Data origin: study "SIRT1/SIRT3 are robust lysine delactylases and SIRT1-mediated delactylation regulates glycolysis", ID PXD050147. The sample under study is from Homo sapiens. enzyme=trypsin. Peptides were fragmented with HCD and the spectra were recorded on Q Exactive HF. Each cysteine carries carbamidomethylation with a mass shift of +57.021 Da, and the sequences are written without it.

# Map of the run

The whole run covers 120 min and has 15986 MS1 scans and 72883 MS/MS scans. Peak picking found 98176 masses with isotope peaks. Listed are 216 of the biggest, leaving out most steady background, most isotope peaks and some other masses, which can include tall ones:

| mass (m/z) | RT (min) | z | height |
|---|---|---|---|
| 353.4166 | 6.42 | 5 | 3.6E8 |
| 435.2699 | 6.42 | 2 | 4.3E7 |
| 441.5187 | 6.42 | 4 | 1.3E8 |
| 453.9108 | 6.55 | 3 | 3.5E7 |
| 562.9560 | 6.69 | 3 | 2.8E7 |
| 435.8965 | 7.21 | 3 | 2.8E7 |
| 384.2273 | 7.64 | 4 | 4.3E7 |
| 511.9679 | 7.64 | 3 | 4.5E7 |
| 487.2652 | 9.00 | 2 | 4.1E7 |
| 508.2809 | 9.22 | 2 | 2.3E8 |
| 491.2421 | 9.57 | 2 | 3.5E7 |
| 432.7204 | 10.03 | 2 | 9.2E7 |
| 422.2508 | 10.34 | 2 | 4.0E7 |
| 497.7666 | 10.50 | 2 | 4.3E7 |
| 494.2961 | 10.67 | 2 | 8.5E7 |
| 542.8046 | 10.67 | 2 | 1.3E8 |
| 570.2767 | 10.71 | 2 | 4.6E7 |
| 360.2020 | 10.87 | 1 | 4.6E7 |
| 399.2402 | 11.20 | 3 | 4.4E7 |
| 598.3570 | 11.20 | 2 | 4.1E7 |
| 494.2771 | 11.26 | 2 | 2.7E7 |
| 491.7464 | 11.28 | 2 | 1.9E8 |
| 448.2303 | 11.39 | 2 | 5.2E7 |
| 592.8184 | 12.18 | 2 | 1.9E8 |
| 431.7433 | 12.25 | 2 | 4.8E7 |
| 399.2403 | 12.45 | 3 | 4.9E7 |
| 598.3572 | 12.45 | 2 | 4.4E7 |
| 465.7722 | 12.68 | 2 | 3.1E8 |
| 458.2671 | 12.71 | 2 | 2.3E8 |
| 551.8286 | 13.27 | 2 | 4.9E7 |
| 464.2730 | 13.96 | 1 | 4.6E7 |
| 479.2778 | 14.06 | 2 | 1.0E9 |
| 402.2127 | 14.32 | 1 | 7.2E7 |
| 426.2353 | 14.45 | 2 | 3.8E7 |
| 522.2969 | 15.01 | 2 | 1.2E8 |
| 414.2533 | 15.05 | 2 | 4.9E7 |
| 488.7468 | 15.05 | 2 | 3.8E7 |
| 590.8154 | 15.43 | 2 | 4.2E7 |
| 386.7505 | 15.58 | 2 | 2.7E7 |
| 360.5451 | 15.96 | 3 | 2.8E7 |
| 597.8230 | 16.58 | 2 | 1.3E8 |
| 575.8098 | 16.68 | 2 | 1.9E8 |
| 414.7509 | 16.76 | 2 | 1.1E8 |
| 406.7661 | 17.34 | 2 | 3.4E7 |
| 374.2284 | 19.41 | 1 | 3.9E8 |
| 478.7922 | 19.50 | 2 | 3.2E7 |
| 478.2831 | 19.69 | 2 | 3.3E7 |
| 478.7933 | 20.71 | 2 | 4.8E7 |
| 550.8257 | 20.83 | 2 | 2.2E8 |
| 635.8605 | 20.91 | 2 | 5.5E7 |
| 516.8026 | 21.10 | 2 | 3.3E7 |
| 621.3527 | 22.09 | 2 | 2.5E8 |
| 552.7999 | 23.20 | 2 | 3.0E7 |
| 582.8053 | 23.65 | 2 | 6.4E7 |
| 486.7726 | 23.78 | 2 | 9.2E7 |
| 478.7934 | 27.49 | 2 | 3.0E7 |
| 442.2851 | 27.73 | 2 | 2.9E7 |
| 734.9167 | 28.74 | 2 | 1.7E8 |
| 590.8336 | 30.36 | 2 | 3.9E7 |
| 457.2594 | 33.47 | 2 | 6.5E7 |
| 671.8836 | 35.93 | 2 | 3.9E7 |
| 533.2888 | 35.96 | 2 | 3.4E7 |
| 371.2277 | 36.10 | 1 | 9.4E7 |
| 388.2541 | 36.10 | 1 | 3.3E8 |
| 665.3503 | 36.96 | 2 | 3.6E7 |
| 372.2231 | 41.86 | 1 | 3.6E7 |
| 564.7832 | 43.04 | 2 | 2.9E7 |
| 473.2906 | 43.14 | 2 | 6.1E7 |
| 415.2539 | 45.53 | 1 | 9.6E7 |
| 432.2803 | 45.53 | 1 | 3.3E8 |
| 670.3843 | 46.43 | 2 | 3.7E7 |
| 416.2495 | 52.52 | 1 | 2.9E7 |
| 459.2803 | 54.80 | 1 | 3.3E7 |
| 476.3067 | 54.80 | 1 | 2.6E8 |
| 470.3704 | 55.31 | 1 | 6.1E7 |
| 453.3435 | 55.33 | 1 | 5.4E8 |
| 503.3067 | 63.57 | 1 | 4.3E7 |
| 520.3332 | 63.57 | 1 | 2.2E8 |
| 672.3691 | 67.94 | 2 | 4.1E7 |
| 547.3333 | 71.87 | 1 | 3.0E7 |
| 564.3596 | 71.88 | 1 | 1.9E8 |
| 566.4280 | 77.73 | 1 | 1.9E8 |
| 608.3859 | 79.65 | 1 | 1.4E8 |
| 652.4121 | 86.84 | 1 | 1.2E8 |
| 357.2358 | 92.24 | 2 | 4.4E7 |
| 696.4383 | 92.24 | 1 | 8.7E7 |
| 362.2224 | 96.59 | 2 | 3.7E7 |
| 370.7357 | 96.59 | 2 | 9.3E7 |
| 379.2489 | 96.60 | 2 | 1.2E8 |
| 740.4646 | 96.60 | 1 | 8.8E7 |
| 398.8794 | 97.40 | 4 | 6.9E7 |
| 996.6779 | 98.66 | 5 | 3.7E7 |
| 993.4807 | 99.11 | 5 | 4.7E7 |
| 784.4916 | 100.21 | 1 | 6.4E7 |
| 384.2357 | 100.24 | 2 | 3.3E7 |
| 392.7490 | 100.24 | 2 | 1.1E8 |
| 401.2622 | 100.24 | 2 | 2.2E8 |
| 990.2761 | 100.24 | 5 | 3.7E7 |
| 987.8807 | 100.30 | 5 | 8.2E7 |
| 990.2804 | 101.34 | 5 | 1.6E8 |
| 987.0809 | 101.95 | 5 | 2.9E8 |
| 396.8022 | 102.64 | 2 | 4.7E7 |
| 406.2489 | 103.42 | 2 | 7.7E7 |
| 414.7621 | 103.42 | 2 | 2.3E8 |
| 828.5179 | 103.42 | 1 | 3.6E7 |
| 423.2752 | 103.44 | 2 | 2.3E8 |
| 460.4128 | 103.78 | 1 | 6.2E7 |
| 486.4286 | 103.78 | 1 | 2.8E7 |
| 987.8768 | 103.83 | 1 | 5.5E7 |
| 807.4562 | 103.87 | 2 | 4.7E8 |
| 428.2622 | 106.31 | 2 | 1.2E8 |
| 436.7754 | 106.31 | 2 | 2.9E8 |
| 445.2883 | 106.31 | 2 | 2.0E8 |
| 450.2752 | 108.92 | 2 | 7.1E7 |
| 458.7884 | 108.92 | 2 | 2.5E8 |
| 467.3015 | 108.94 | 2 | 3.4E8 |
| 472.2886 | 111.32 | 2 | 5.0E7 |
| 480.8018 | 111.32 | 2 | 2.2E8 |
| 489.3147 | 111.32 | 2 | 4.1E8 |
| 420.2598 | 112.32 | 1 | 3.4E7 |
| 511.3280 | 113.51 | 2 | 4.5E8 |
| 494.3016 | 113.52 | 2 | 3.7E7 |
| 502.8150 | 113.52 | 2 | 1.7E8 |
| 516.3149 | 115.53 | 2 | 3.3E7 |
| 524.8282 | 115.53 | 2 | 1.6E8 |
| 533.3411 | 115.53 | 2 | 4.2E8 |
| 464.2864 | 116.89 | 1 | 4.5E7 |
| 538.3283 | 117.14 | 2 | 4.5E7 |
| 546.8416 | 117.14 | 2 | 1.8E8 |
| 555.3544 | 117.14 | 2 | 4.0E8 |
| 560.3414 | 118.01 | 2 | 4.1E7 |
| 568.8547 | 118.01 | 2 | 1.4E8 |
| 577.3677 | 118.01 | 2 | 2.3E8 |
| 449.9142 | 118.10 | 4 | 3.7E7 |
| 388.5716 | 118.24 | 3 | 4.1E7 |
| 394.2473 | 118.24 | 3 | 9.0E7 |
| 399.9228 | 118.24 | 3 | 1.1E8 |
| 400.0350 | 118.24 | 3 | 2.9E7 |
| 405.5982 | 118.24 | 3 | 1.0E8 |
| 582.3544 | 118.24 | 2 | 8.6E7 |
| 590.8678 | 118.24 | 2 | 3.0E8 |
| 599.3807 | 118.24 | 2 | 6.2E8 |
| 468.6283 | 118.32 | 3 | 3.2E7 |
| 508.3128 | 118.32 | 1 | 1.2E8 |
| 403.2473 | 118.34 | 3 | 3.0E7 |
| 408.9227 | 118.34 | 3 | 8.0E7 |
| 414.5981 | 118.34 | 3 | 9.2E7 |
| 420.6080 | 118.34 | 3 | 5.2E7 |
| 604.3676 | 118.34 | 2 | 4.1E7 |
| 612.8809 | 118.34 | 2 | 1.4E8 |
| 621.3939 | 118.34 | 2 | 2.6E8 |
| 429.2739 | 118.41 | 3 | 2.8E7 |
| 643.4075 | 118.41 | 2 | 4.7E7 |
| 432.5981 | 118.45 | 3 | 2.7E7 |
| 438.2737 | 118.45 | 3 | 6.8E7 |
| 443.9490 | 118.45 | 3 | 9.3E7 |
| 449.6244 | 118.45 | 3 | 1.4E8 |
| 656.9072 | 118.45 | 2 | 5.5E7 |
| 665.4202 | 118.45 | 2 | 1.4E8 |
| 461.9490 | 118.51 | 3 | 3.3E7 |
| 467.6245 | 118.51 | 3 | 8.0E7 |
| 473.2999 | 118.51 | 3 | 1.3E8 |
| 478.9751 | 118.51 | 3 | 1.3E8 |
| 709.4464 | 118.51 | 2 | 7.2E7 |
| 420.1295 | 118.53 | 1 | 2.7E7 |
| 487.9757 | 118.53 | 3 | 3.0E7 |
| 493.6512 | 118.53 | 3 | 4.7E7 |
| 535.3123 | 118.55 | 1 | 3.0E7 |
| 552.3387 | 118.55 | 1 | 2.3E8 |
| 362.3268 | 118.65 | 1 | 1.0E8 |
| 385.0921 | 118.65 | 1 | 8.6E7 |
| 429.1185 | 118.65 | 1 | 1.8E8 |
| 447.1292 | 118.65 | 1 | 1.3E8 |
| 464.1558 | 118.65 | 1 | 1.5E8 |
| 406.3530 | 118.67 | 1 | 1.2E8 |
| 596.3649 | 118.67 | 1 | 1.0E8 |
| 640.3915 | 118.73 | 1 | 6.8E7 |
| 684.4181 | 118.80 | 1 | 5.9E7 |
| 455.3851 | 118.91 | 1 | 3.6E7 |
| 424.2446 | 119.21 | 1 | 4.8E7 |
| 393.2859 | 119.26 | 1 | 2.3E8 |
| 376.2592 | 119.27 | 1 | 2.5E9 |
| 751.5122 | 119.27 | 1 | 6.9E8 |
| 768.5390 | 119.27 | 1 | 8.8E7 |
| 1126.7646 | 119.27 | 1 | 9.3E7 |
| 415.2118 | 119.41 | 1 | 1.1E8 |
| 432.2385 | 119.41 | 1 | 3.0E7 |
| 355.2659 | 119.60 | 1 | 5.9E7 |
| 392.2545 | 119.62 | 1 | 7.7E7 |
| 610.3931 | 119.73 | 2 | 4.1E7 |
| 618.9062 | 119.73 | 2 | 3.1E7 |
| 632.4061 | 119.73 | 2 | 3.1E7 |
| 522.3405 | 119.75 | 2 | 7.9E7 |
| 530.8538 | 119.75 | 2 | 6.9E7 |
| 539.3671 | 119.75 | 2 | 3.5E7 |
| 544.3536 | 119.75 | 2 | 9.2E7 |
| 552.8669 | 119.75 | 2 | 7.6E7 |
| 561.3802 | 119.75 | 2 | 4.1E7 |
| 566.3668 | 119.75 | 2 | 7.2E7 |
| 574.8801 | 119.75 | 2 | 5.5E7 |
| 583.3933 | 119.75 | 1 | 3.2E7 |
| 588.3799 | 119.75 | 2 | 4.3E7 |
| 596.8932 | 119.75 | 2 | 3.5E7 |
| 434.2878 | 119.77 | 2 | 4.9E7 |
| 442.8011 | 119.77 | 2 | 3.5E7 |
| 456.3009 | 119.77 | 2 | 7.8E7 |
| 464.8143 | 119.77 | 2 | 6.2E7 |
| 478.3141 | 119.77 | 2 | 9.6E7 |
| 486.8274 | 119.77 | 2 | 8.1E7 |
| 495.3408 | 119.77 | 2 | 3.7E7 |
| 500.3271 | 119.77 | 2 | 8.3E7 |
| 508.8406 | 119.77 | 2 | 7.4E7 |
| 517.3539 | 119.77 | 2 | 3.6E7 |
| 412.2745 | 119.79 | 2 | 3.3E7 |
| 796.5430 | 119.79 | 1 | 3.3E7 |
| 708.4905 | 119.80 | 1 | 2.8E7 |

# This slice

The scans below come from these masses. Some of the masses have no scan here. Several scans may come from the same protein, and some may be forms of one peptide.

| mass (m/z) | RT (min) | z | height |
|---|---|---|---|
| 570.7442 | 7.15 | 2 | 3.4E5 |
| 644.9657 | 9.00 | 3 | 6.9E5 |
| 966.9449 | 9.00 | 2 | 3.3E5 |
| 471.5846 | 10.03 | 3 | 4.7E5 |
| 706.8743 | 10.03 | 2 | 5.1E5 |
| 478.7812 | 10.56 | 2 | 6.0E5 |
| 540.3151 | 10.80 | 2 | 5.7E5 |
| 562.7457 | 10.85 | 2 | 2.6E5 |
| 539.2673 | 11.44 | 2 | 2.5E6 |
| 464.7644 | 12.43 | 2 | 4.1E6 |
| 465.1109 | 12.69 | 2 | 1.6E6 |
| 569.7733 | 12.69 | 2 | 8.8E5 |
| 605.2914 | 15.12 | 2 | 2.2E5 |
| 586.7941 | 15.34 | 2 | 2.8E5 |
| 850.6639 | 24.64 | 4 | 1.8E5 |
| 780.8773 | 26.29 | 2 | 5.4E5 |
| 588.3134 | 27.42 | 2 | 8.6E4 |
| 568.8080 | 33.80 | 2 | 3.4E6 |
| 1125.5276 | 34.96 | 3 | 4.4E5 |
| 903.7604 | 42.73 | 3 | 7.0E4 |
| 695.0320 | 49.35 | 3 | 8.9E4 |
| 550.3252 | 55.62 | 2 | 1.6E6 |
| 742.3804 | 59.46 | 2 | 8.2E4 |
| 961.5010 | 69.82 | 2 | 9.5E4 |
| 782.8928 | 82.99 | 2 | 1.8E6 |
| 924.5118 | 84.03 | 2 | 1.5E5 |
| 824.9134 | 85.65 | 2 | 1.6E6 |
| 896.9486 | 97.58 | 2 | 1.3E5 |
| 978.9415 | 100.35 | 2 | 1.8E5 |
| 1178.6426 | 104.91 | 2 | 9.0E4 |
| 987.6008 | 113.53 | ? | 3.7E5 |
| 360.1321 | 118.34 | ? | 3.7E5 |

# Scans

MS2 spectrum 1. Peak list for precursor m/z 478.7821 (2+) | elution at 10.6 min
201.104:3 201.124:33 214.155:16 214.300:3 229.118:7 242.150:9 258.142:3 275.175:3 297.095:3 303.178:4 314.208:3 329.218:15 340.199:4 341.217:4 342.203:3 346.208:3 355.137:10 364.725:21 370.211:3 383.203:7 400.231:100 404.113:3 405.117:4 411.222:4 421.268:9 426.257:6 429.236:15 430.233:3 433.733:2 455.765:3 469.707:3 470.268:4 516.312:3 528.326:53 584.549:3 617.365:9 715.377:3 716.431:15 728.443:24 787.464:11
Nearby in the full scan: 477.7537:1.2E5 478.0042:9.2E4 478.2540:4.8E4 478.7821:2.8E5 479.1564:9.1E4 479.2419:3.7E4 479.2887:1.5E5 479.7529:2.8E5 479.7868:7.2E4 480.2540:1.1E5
First choice: DLK(lac)KPGAR, 90%
From: Methyl-CpG-binding domain protein 1 (MBD1, Q9UIS9)
Labelled peaks: a2+ 201.124; b2+ 229.118; y3+ 303.178; int. LK(lac) 314.208; int. K(lac)K 329.218; y6++ 364.725; y4-NH3+ 383.203; y4+ 400.231; b3-H2O+ 411.222; y7++ 421.268; b3+ 429.236; precursor-NH3++ 470.268; y5+ 528.326; y6+ 728.443

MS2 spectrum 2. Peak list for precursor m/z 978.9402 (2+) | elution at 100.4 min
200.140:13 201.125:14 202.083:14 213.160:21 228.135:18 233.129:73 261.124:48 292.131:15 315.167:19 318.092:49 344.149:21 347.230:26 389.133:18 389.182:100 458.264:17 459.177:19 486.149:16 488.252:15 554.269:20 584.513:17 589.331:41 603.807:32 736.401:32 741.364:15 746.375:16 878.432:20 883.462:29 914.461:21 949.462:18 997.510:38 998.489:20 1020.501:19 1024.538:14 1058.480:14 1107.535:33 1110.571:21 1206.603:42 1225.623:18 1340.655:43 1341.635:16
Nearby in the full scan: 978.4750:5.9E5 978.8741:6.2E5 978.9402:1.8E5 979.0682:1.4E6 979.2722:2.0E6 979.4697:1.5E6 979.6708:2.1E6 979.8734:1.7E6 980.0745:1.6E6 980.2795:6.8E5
First choice: DASDDLDDLNFFNQK(lac)K, 75% / DASDDLDDLNFFNQKK(lac), 10%
The doubt is over which residue is modified.
From: Eukaryotic translation initiation factor 2 subunit 2 (EIF2S2, P20042)
Labelled peaks for the leading candidate: int. SDD 318.092; int. DDL 344.149; y2+ 347.230; b4+ 389.133; y3-NH3+ 458.264; int. DDLD 459.177; b5-H2O+ 486.149; y4+ 589.331; y5+ 736.401; y6+ 883.462; y7+ 997.510; y9+ 1225.623; y10+ 1340.655

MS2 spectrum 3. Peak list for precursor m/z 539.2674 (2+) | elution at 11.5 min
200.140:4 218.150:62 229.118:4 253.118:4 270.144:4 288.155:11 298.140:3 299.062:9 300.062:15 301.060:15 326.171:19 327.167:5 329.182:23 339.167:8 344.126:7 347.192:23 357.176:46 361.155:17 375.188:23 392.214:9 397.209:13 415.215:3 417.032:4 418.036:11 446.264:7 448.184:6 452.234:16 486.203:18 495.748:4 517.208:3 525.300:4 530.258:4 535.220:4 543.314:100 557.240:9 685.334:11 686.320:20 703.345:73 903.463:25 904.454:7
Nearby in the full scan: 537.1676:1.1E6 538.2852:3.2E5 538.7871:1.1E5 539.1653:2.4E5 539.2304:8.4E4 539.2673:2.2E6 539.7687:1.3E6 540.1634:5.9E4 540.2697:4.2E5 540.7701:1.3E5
First choice: SSK(lac)CPVEAK, 90%
From: PDZ domain-containing protein GIPC3 (GIPC3, Q8TF64)
Labelled peaks: y2-H2O+ 200.140; y2+ 218.150; int. VE 229.118; int. SK(lac)-H2O 270.144; int. SK(lac) 288.155; int. PVE 326.171; y3-H2O+ 329.182; y3+ 347.192; b3-H2O+ 357.176; int. K(lac)C 361.155; b3+ 375.188; int. PVEA 397.209; y4+ 446.264; int. SK(lac)C 448.184; y7++ 452.234; int. CPVE 486.203; y8++ 495.748; b4-H2O+ 517.208; y5-H2O+ 525.300; precursor-H2O++ 530.258; b4+ 535.220; y5+ 543.314; y6-H2O+ 685.334; y6-NH3+ 686.320; y6+ 703.345; y7+ 903.463

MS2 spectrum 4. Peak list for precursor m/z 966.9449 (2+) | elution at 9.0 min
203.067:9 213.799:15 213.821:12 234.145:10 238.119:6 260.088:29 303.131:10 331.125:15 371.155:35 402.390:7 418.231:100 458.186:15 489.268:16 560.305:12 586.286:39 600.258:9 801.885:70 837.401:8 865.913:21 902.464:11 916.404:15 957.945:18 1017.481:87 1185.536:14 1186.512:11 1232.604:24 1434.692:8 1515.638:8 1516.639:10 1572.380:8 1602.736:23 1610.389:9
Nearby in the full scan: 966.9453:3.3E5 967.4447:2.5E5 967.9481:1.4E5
First choice: SDGAPASDSKPGSSEAAPSSK, 99%
From: Brain acid soluble protein 1 (BASP1, P80723)
Labelled peaks: b2+ 203.067; y2+ 234.145; b3+ 260.088; a4+ 303.131; b4+ 331.125; int. PASD 371.155; y4+ 418.231; int. PASDS 458.186; y5+ 489.268; y6+ 560.305; int. PASDSK 586.286; y17++ 801.885; y18++ 837.401; y19++ 865.913; b10+ 916.404; precursor-H2O++ 957.945; y11+ 1017.481; y13+ 1232.604

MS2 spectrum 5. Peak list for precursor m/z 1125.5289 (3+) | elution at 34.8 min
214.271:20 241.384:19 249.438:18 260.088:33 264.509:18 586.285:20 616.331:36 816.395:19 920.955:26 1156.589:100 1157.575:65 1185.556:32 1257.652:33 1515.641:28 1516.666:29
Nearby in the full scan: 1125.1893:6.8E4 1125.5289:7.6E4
First choice: SDGAPASDSKPGSSEAAPSSK(lac)ETPAATEAPSSTPK picked at isotope +2, 35% / anything else, 65%
From: Brain acid soluble protein 1 (BASP1, P80723), if the peptide is right
Labelled peaks: b3+ 260.088; int. PASDSK 586.285; y6+ 616.331; y8+ 816.395; y18-NH3++ 920.955; y12+ 1156.589; y13+ 1257.652; b17+ 1515.641

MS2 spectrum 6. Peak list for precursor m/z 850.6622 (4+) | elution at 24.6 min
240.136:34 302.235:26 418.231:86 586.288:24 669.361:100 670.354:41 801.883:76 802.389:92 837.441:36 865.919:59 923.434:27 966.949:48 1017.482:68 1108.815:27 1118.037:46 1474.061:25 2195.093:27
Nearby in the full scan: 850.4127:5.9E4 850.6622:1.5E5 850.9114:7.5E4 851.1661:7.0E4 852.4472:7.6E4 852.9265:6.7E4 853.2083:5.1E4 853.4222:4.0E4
First choice: KTEAPAAPAAQETK(lac)SDGAPASDSKPGSSEAAPSSK picked at isotope +1, 40% / anything else, 60%
From: Brain acid soluble protein 1 (BASP1, P80723), if the peptide is right
Labelled peaks: int. APA 240.136; y4+ 418.231; int. PASDSK 586.288; b7+ 669.361; y17++ 801.883; y17++ isotope 802.389; b9+ 837.441; y19++ 865.919; y20++ 923.434; y21++ 966.949; y11+ 1017.482

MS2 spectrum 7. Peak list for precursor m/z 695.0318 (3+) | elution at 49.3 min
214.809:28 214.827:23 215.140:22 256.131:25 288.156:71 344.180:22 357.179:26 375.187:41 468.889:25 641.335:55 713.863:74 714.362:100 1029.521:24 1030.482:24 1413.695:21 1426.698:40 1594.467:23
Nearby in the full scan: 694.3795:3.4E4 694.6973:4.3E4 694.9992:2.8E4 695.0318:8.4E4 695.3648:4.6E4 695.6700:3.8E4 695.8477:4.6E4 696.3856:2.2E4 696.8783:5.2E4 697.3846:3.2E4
First choice: SK(lac)SAPLPSAAAHQQQLYGR picked at isotope +1, 40% / anything else, 60%
From: Histone acetyltransferase KAT6A (KAT6A, Q92794), if the peptide is right
Labelled peaks: int. SAP 256.131; b2+ 288.156; b3-H2O+ 357.179; b3+ 375.187; y13++ 713.863; y13++ isotope 714.362; y8+ 1029.521

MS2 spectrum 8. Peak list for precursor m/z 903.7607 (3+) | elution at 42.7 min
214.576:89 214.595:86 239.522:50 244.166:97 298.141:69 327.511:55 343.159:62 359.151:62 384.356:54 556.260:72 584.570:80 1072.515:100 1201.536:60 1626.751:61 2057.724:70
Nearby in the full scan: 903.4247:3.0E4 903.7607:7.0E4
First choice: AAEAAAAPAESAAPAAGEEPSK(lac)EEGEPK picked at isotope +1, 40% / anything else, 60%
From: Brain acid soluble protein 1 (BASP1, P80723), if the peptide is right
Labelled peaks: y2+ 244.166; int. PAE 298.141; b4+ 343.159; y9+ 1072.515; y15+ 1626.751

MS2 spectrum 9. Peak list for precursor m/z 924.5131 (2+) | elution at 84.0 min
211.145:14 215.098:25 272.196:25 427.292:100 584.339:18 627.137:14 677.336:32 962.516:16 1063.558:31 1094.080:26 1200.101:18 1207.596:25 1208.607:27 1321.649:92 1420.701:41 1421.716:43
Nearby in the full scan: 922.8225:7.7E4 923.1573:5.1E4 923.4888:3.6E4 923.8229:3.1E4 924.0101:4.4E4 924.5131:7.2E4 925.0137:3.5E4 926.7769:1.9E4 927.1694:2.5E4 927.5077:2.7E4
First choice: LLK(lac)VNGSTTAICATGLR picked at isotope +1, 40% / anything else, 60%
From: Ubiquitin carboxyl-terminal hydrolase 3 (USP3, Q9Y6I4), if the peptide is right
Labelled peaks: b3+ 427.292; y6+ 677.336; y9+ 962.516; y10+ 1063.558; y12+ 1207.596; y12+ isotope 1208.607; y13+ 1321.649; y14+ 1420.701; y14+ isotope 1421.716

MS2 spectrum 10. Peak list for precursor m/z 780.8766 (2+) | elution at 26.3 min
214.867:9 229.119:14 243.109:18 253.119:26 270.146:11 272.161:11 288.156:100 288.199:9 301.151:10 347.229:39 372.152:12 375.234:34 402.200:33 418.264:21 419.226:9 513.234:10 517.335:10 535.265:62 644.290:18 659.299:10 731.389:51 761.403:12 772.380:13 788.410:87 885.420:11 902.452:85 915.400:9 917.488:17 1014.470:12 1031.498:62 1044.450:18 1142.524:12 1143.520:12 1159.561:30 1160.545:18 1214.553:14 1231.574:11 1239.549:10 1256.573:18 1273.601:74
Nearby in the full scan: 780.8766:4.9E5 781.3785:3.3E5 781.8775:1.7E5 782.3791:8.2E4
First choice: SK(lac)NQENGPVCSLR, 75% / anything else, 25%
From: Ubiquitin carboxyl-terminal hydrolase 3 (USP3, Q9Y6I4), if the peptide is right
Labelled peaks: int. NQ 243.109; b2-H2O+ 270.146; b2+ 288.156; y2+ 288.199; int. NQE 372.152; y3+ 375.234; b3+ 402.200; b4-NH3+ 513.234; y4+ 535.265; b5+ 659.299; y6+ 731.389; y7+ 788.410; y8-NH3+ 885.420; y8+ 902.452; y9-NH3+ 1014.470; y9+ 1031.498; y10-NH3+ 1142.524; y10-NH3+ isotope 1143.520; y10+ 1159.561; y11-NH3+ 1256.573; y11+ 1273.601

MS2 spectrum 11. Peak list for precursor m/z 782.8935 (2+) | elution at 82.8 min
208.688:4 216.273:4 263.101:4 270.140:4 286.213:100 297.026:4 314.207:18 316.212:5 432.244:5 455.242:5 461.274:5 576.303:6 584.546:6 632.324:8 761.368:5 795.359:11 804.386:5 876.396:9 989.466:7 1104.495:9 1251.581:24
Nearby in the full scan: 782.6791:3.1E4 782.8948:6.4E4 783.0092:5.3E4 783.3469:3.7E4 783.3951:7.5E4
First choice: K(lac)IFDIDEAEEGVK, 75% / anything else, 25%
From: Eukaryotic translation initiation factor 2 subunit 2 (EIF2S2, P20042), if the peptide is right
Labelled peaks: int. FD 263.101; a2+ 286.213; b2+ 314.207; y4+ 432.244; b3+ 461.274; b4+ 576.303; y6+ 632.324; y7+ 761.368; y8+ 876.396; y9+ 989.466; y10+ 1104.495; y11+ 1251.581

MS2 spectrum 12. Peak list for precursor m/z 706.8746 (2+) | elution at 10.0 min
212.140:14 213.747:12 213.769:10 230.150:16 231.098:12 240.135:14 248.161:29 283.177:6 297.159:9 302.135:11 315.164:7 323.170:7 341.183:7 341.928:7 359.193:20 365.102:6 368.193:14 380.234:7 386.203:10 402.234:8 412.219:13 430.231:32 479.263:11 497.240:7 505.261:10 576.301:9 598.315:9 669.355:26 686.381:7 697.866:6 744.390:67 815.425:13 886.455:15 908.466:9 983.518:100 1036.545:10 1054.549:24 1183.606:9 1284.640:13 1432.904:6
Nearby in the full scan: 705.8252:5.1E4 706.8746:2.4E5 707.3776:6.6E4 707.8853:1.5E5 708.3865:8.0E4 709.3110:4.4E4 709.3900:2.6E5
First choice: KTEAPAAPAAQETK, 99%
From: Brain acid soluble protein 1 (BASP1, P80723)
Labelled peaks: b2-H2O+ 212.140; b2+ 230.150; int. TE 231.098; int. APA 240.135; y2+ 248.161; int. TEA 302.135; b3-H2O+ 341.183; b3+ 359.193; int. PAAQ 368.193; a4+ 402.234; b4-H2O+ 412.219; b4+ 430.231; int. PAAPAA 479.263; int. PAAQE 497.240; y4+ 505.261; y5+ 576.301; b6+ 598.315; b7+ 669.355; precursor-H2O++ 697.866; y7+ 744.390; y8+ 815.425; y9+ 886.455; y10+ 983.518; b11+ 1036.545; y11+ 1054.549; y12+ 1183.606; y13+ 1284.640

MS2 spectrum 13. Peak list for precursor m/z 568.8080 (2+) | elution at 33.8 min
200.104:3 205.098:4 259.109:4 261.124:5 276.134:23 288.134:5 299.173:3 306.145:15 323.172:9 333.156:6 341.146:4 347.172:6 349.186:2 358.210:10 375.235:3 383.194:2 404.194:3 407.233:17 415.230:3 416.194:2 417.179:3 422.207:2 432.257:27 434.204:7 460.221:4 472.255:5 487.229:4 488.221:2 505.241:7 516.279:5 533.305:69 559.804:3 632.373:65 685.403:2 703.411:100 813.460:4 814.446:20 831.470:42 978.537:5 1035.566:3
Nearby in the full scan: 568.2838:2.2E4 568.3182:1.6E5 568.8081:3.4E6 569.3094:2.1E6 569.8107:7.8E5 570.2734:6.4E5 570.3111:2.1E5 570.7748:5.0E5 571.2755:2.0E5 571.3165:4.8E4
First choice: TGFQAVTGK(lac)R, 75% / anything else, 25%
From: Eukaryotic translation initiation factor 2 subunit 2 (EIF2S2, P20042), if the peptide is right
Labelled peaks: int. QA 200.104; int. GF 205.098; int. FQ 276.134; b3-H2O+ 288.134; int. QAV 299.173; b3+ 306.145; int. GFQ 333.156; int. FQA 347.172; y2-NH3+ 358.210; y2+ 375.235; int. GFQA 404.194; y7-H2O++ 407.233; y3-NH3+ 415.230; b4-H2O+ 416.194; b4-NH3+ 417.179; y3+ 432.257; b4+ 434.204; b5-H2O+ 487.229; b5+ 505.241; y4-NH3+ 516.279; y4+ 533.305; precursor-H2O++ 559.804; y5+ 632.373; y6-H2O+ 685.403; y6+ 703.411; y7-H2O+ 813.460; y7-NH3+ 814.446; y7+ 831.470; y8+ 978.537; y9+ 1035.566

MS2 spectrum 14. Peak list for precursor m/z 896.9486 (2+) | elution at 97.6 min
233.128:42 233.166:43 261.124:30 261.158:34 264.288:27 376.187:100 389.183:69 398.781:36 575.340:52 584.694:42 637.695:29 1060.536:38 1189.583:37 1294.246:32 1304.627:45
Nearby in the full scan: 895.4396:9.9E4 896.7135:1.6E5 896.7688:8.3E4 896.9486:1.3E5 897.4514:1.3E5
First choice: IFDIDEAEEGVK(lac)DLK, 35% / anything else, 65%
From: Eukaryotic translation initiation factor 2 subunit 2 (EIF2S2, P20042), if the peptide is right
Labelled peaks: a2+ 233.166; b2+ 261.158; b3+ 376.187; y4+ 575.340; y9+ 1060.536; y10+ 1189.583; y11+ 1304.627

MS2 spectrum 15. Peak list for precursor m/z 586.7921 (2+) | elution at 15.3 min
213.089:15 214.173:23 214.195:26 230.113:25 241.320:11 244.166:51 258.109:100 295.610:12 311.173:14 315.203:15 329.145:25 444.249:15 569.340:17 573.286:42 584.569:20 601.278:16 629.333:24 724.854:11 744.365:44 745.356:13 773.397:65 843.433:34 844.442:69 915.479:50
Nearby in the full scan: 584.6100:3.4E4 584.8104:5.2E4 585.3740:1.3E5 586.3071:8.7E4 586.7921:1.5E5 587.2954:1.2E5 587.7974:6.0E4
First choice: DAAAAK(lac)EEAPK, 75% / anything else, 25%
From: Brain acid soluble protein 1 (BASP1, P80723), if the peptide is right
Labelled peaks: a3+ 230.113; y2+ 244.166; b3+ 258.109; y3+ 315.203; b4+ 329.145; y4+ 444.249; y5+ 573.286; y6+ 773.397; y7+ 844.442; y8+ 915.479

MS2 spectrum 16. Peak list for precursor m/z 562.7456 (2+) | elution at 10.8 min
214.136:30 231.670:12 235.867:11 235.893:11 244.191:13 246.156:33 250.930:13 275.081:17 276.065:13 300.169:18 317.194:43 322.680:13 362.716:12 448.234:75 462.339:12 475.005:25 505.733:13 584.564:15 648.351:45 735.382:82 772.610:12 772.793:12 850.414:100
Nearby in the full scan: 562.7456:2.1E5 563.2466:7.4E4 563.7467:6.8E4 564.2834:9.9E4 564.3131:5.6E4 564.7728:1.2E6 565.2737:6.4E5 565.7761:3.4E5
First choice: GGCDSK(lac)MAAR, 90%
From: Methyl-CpG-binding domain protein 1 (MBD1, Q9UIS9)
Labelled peaks: y2+ 246.156; b3+ 275.081; int. CD 276.065; y3-NH3+ 300.169; y3+ 317.194; y4+ 448.234; y5+ 648.351; y6+ 735.382; y7+ 850.414

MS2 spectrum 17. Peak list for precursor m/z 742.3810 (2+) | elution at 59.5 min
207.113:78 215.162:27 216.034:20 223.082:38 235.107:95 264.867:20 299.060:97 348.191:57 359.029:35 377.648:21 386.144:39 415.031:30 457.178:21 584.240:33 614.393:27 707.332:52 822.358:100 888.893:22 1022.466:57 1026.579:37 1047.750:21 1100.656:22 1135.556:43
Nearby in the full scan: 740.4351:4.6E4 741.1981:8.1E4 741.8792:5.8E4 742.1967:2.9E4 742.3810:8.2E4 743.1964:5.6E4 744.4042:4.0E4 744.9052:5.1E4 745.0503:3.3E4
First choice: SFLLK(lac)DSETSQR picked at isotope +1, 40% / anything else, 60%
From: Serine hydroxymethyltransferase, mitochondrial (SHMT2, P34897), if the peptide is right
Labelled peaks: a2+ 207.113; b2+ 235.107; b3+ 348.191; y6+ 707.332; y7+ 822.358; y8+ 1022.466; y9+ 1135.556

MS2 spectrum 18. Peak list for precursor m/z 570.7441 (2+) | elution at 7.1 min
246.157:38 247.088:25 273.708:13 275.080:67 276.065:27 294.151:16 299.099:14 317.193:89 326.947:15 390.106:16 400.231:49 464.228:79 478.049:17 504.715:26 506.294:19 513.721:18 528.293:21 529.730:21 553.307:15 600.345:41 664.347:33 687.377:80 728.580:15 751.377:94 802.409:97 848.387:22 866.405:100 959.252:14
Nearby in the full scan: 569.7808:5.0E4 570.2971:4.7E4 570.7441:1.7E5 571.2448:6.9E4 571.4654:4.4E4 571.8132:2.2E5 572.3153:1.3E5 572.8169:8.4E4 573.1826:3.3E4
Relative to scan 16, this peptide measures about 16.00 Da heavier. Shared peaks include scan 16's b3+, y2+ and y3+. Shifted by that mass: that scan's y4+ to 464.228, y5+ to 664.347, y6+ to 751.377, y7+ to 866.405.
First choice: GGCDSK(lac)M(ox)AAR, 90%
From: Methyl-CpG-binding domain protein 1 (MBD1, Q9UIS9)
Labelled peaks: y2+ 246.157; a3+ 247.088; b3+ 275.080; int. CD 276.065; y3+ 317.193; b4+ 390.106; y4-CH4SO+ 400.231; y4+ 464.228; y8-H2O++ 504.715; y8++ 513.721; y5-CH4SO+ 600.345; y5+ 664.347; y6-CH4SO+ 687.377; y6+ 751.377; y7-CH4SO+ 802.409; y7-H2O+ 848.387; y7+ 866.405

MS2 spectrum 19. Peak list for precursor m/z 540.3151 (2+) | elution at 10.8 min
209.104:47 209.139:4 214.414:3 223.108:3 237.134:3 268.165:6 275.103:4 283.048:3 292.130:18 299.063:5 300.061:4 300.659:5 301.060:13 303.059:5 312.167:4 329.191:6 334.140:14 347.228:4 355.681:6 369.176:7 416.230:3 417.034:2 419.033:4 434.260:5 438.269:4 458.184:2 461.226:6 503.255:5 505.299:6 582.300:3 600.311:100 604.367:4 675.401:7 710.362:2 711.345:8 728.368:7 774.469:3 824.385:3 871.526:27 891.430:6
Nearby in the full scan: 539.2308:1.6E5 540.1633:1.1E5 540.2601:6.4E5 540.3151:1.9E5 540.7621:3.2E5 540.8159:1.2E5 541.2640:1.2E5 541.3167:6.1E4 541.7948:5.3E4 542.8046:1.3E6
First choice: AHPVAVASK(lac)K, 80% / AHPVAVASKK(lac), 10%
The doubt is over which residue is modified.
From: Methyl-CpG-binding domain protein 1 (MBD1, Q9UIS9)
Labelled peaks for the leading candidate: b2+ 209.104; int. PVA 268.165; y2+ 347.228; y3+ 434.260; int. PVAVA 438.269; y4+ 505.299; y5+ 604.367; y6+ 675.401; y7+ 774.469; y8+ 871.526

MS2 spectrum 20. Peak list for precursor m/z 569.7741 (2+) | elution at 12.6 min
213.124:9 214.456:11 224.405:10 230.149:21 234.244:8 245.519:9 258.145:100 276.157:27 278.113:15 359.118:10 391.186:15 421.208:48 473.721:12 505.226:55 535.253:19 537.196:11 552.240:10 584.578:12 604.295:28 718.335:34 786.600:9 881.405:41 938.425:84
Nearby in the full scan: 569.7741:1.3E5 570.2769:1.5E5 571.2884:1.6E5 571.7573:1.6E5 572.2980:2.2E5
First choice: K(lac)GYNVNDEK, 75% / anything else, 25%
From: Brain acid soluble protein 1 (BASP1, P80723), if the peptide is right
Labelled peaks: a2+ 230.149; b2+ 258.145; y2+ 276.157; int. YN 278.113; int. NDE 359.118; y3+ 391.186; b3+ 421.208; y4+ 505.226; b4+ 535.253; y5+ 604.295; y6+ 718.335; y7+ 881.405; y8+ 938.425

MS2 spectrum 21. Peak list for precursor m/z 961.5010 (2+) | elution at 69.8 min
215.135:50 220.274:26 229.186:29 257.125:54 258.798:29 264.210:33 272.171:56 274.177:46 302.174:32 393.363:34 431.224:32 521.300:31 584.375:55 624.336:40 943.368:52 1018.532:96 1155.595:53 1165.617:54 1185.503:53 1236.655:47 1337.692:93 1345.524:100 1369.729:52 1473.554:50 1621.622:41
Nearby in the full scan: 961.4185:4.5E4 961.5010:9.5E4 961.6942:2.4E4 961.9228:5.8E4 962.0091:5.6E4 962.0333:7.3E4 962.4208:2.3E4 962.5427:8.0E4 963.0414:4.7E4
First choice: GQASQITASNLVQNYK(lac)K, 20% / GQASQITASNLVQNYKK(lac), 15% / anything else, 65%
The doubt is over which residue is modified.
From: DNA replication complex GINS protein PSF3 (GINS3, Q9BRX5), if the peptide is right
Labelled peaks for the leading candidate: b3+ 257.125; y4+ 624.336; y9+ 1165.617; y10+ 1236.655; y11+ 1337.692

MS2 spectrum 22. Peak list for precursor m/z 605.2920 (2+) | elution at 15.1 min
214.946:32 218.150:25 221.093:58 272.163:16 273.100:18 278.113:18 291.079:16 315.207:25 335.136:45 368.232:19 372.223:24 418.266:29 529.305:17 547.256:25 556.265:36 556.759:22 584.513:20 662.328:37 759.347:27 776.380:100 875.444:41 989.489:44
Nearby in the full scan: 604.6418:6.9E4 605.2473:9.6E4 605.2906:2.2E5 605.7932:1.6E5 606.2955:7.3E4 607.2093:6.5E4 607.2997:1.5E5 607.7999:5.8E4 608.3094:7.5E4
First choice: GYNVNDEK(lac)AK, 75% / anything else, 25%
From: Brain acid soluble protein 1 (BASP1, P80723), if the peptide is right
Labelled peaks: y2+ 218.150; b2+ 221.093; int. K(lac)A 272.163; int. YN 278.113; b3+ 335.136; y3+ 418.266; y4-H2O+ 529.305; y5+ 662.328; y6-NH3+ 759.347; y6+ 776.380; y7+ 875.444; y8+ 989.489

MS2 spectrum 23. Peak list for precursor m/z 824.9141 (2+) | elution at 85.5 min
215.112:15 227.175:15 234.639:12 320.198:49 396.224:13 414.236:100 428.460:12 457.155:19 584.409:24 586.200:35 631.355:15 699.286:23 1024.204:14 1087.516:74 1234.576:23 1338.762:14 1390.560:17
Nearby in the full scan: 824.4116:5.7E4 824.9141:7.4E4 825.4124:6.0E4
First choice: NVK(lac)FPDEDEILEK picked at isotope +1, 40% / anything else, 60%
From: Eukaryotic translation initiation factor 2 subunit 2 (EIF2S2, P20042), if the peptide is right
Labelled peaks: int. IL 227.175; b3-H2O+ 396.224; b3+ 414.236; int. PDED 457.155; int. PDEDE 586.200; y5+ 631.355; int. PDEDEI 699.286; y9+ 1087.516; y10+ 1234.576

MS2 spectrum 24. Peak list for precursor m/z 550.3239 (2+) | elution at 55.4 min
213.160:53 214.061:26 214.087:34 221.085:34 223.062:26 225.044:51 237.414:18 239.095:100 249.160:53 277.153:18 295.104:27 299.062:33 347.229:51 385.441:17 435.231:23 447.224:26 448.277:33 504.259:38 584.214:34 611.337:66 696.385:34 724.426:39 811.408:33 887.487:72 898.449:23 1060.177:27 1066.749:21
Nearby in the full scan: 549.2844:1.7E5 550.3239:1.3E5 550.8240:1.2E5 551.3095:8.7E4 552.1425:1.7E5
First choice: IVYLYTK(lac)K, 80% / IVYLYTKK(lac), 10%
The doubt is over which residue is modified.
From: Large ribosomal subunit protein eL34 (RPL34, P49207)
Labelled peaks for the leading candidate: b2+ 213.160; y2+ 347.229; y3+ 448.277; y4+ 611.337; y5+ 724.426; y6+ 887.487

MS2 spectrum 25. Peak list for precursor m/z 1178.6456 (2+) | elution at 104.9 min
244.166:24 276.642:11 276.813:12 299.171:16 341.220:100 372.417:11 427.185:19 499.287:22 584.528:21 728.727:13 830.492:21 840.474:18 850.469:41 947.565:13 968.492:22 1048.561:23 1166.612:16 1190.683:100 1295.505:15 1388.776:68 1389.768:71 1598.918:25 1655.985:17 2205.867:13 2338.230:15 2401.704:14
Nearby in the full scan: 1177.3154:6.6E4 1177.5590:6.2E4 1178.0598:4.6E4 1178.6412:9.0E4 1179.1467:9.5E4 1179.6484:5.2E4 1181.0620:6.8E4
First choice: GLQK(lac)DSGPLPTPPGVSLLGEPPK, 40% / anything else, 60%
From: Isoform 2 of Ribonucleoprotein PTB-binding 1 (RAVER1, Q8IY67-2), if the peptide is right
Labelled peaks: y2+ 244.166; b3+ 299.171; y3+ 341.220; b4+ 499.287; y8+ 840.474; b9+ 968.492; b21-NH3++ 1048.561; b11+ 1166.612; y12+ 1190.683; y14+ 1388.776; y14+ isotope 1389.768; y16+ 1598.918

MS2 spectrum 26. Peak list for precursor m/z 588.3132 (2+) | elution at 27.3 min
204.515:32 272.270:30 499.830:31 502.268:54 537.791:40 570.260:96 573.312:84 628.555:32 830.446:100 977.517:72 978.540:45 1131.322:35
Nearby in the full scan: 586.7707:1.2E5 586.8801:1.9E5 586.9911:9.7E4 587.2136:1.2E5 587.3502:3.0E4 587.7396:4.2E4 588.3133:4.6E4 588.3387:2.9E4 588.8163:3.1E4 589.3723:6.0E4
First choice: TPFGK(lac)AAAGQR, 85% / anything else, 15%
From: Spindlin-3 (SPIN3, Q5JUX0)
Labelled peaks: y5+ 502.268; y10++ 537.791; y6+ 573.312; y8+ 830.446; y9+ 977.517

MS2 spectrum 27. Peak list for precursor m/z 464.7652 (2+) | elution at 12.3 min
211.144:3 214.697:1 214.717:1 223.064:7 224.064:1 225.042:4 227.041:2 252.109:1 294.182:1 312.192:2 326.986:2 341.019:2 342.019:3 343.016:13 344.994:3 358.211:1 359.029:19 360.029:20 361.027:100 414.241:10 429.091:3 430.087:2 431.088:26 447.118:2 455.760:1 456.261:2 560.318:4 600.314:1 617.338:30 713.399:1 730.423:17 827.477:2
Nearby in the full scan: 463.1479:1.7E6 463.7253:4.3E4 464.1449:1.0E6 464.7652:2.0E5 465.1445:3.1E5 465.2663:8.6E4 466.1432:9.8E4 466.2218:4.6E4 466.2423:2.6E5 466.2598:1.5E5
First choice: TPLGGQK(lac)R, 90%
From: Isoform 2 of Ribonucleoprotein PTB-binding 1 (RAVER1, Q8IY67-2)
Labelled peaks: b3-H2O+ 294.182; b3+ 312.192; y2-NH3+ 358.211; y7++ 414.241; precursor-H2O++ 455.760; y4+ 560.318; y5-NH3+ 600.314; y5+ 617.338; y6-NH3+ 713.399; y6+ 730.423; y7+ 827.477

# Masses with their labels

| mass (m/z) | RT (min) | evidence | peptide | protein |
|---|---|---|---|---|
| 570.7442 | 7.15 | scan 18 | GGCDSK(lac)M(ox)AAR | MBD1 |
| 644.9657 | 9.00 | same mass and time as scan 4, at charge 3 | SDGAPASDSKPGSSEAAPSSK | BASP1 |
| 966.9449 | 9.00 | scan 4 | SDGAPASDSKPGSSEAAPSSK | BASP1 |
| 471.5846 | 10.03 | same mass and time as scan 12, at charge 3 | KTEAPAAPAAQETK | BASP1 |
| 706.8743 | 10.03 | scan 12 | KTEAPAAPAAQETK | BASP1 |
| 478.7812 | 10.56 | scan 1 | DLK(lac)KPGAR | MBD1 |
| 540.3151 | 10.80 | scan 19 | AHPVAVASK(lac)K (site uncertain) | MBD1 |
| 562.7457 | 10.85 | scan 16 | GGCDSK(lac)MAAR | MBD1 |
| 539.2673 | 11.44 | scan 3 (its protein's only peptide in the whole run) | SSK(lac)CPVEAK | GIPC3 (rests on one peptide) |
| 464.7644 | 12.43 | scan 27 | TPLGGQK(lac)R | RAVER1 |
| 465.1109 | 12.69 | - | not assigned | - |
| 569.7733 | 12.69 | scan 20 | K(lac)GYNVNDEK (uncertain) | BASP1, if the peptide is right |
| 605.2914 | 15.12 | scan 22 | GYNVNDEK(lac)AK (uncertain) | BASP1, if the peptide is right |
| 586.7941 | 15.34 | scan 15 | DAAAAK(lac)EEAPK (uncertain) | BASP1, if the peptide is right |
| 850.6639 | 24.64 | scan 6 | KTEAPAAPAAQETK(lac)SDGAPASDSKPGSSEAAPSSK picked at isotope +1 (only a guess) | BASP1, if the peptide is right |
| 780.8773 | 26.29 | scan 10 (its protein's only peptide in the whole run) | SK(lac)NQENGPVCSLR (uncertain) | USP3, if the peptide is right (rests on one peptide) |
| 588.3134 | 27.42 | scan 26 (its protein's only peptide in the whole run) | TPFGK(lac)AAAGQR | SPIN3 (rests on one peptide) |
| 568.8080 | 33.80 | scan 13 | TGFQAVTGK(lac)R (uncertain) | EIF2S2, if the peptide is right |
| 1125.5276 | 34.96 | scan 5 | SDGAPASDSKPGSSEAAPSSK(lac)ETPAATEAPSSTPK picked at isotope +2 (only a guess) | BASP1, if the peptide is right |
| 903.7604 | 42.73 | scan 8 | AAEAAAAPAESAAPAAGEEPSK(lac)EEGEPK picked at isotope +1 (only a guess) | BASP1, if the peptide is right |
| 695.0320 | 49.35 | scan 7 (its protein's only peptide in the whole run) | SK(lac)SAPLPSAAAHQQQLYGR picked at isotope +1 (only a guess) | KAT6A, if the peptide is right (rests on one peptide) |
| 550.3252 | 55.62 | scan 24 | IVYLYTK(lac)K (site uncertain) | RPL34 |
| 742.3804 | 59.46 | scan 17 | SFLLK(lac)DSETSQR picked at isotope +1 (only a guess) | SHMT2, if the peptide is right |
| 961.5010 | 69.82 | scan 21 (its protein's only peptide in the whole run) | GQASQITASNLVQNYK(lac)K (only a guess) | GINS3, if the peptide is right (rests on one peptide) |
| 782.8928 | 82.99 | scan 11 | K(lac)IFDIDEAEEGVK (uncertain) | EIF2S2, if the peptide is right |
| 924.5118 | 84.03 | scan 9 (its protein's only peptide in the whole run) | LLK(lac)VNGSTTAICATGLR picked at isotope +1 (only a guess) | USP3, if the peptide is right (rests on one peptide) |
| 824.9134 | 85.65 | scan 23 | NVK(lac)FPDEDEILEK picked at isotope +1 (only a guess) | EIF2S2, if the peptide is right |
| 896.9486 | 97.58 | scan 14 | IFDIDEAEEGVK(lac)DLK (only a guess) | EIF2S2, if the peptide is right |
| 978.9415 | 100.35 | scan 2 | DASDDLDDLNFFNQK(lac)K (site uncertain) | EIF2S2 |
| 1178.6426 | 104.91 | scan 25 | GLQK(lac)DSGPLPTPPGVSLLGEPPK (only a guess) | RAVER1, if the peptide is right |
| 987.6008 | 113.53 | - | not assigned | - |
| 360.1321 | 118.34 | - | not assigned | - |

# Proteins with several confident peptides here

- Scans 1, 16, 18 and 19: 3 peptides of Methyl-CpG-binding domain protein 1 (MBD1, Q9UIS9). These scans cover residues 76-85, 272-281 and 596-603 of its 605 residues.
- Scans 4 and 12: 2 peptides of Brain acid soluble protein 1 (BASP1, P80723). These scans cover residues 150-184 of its 227 residues. Scans 5, 6, 8, 15, 20 and 22 may belong here too.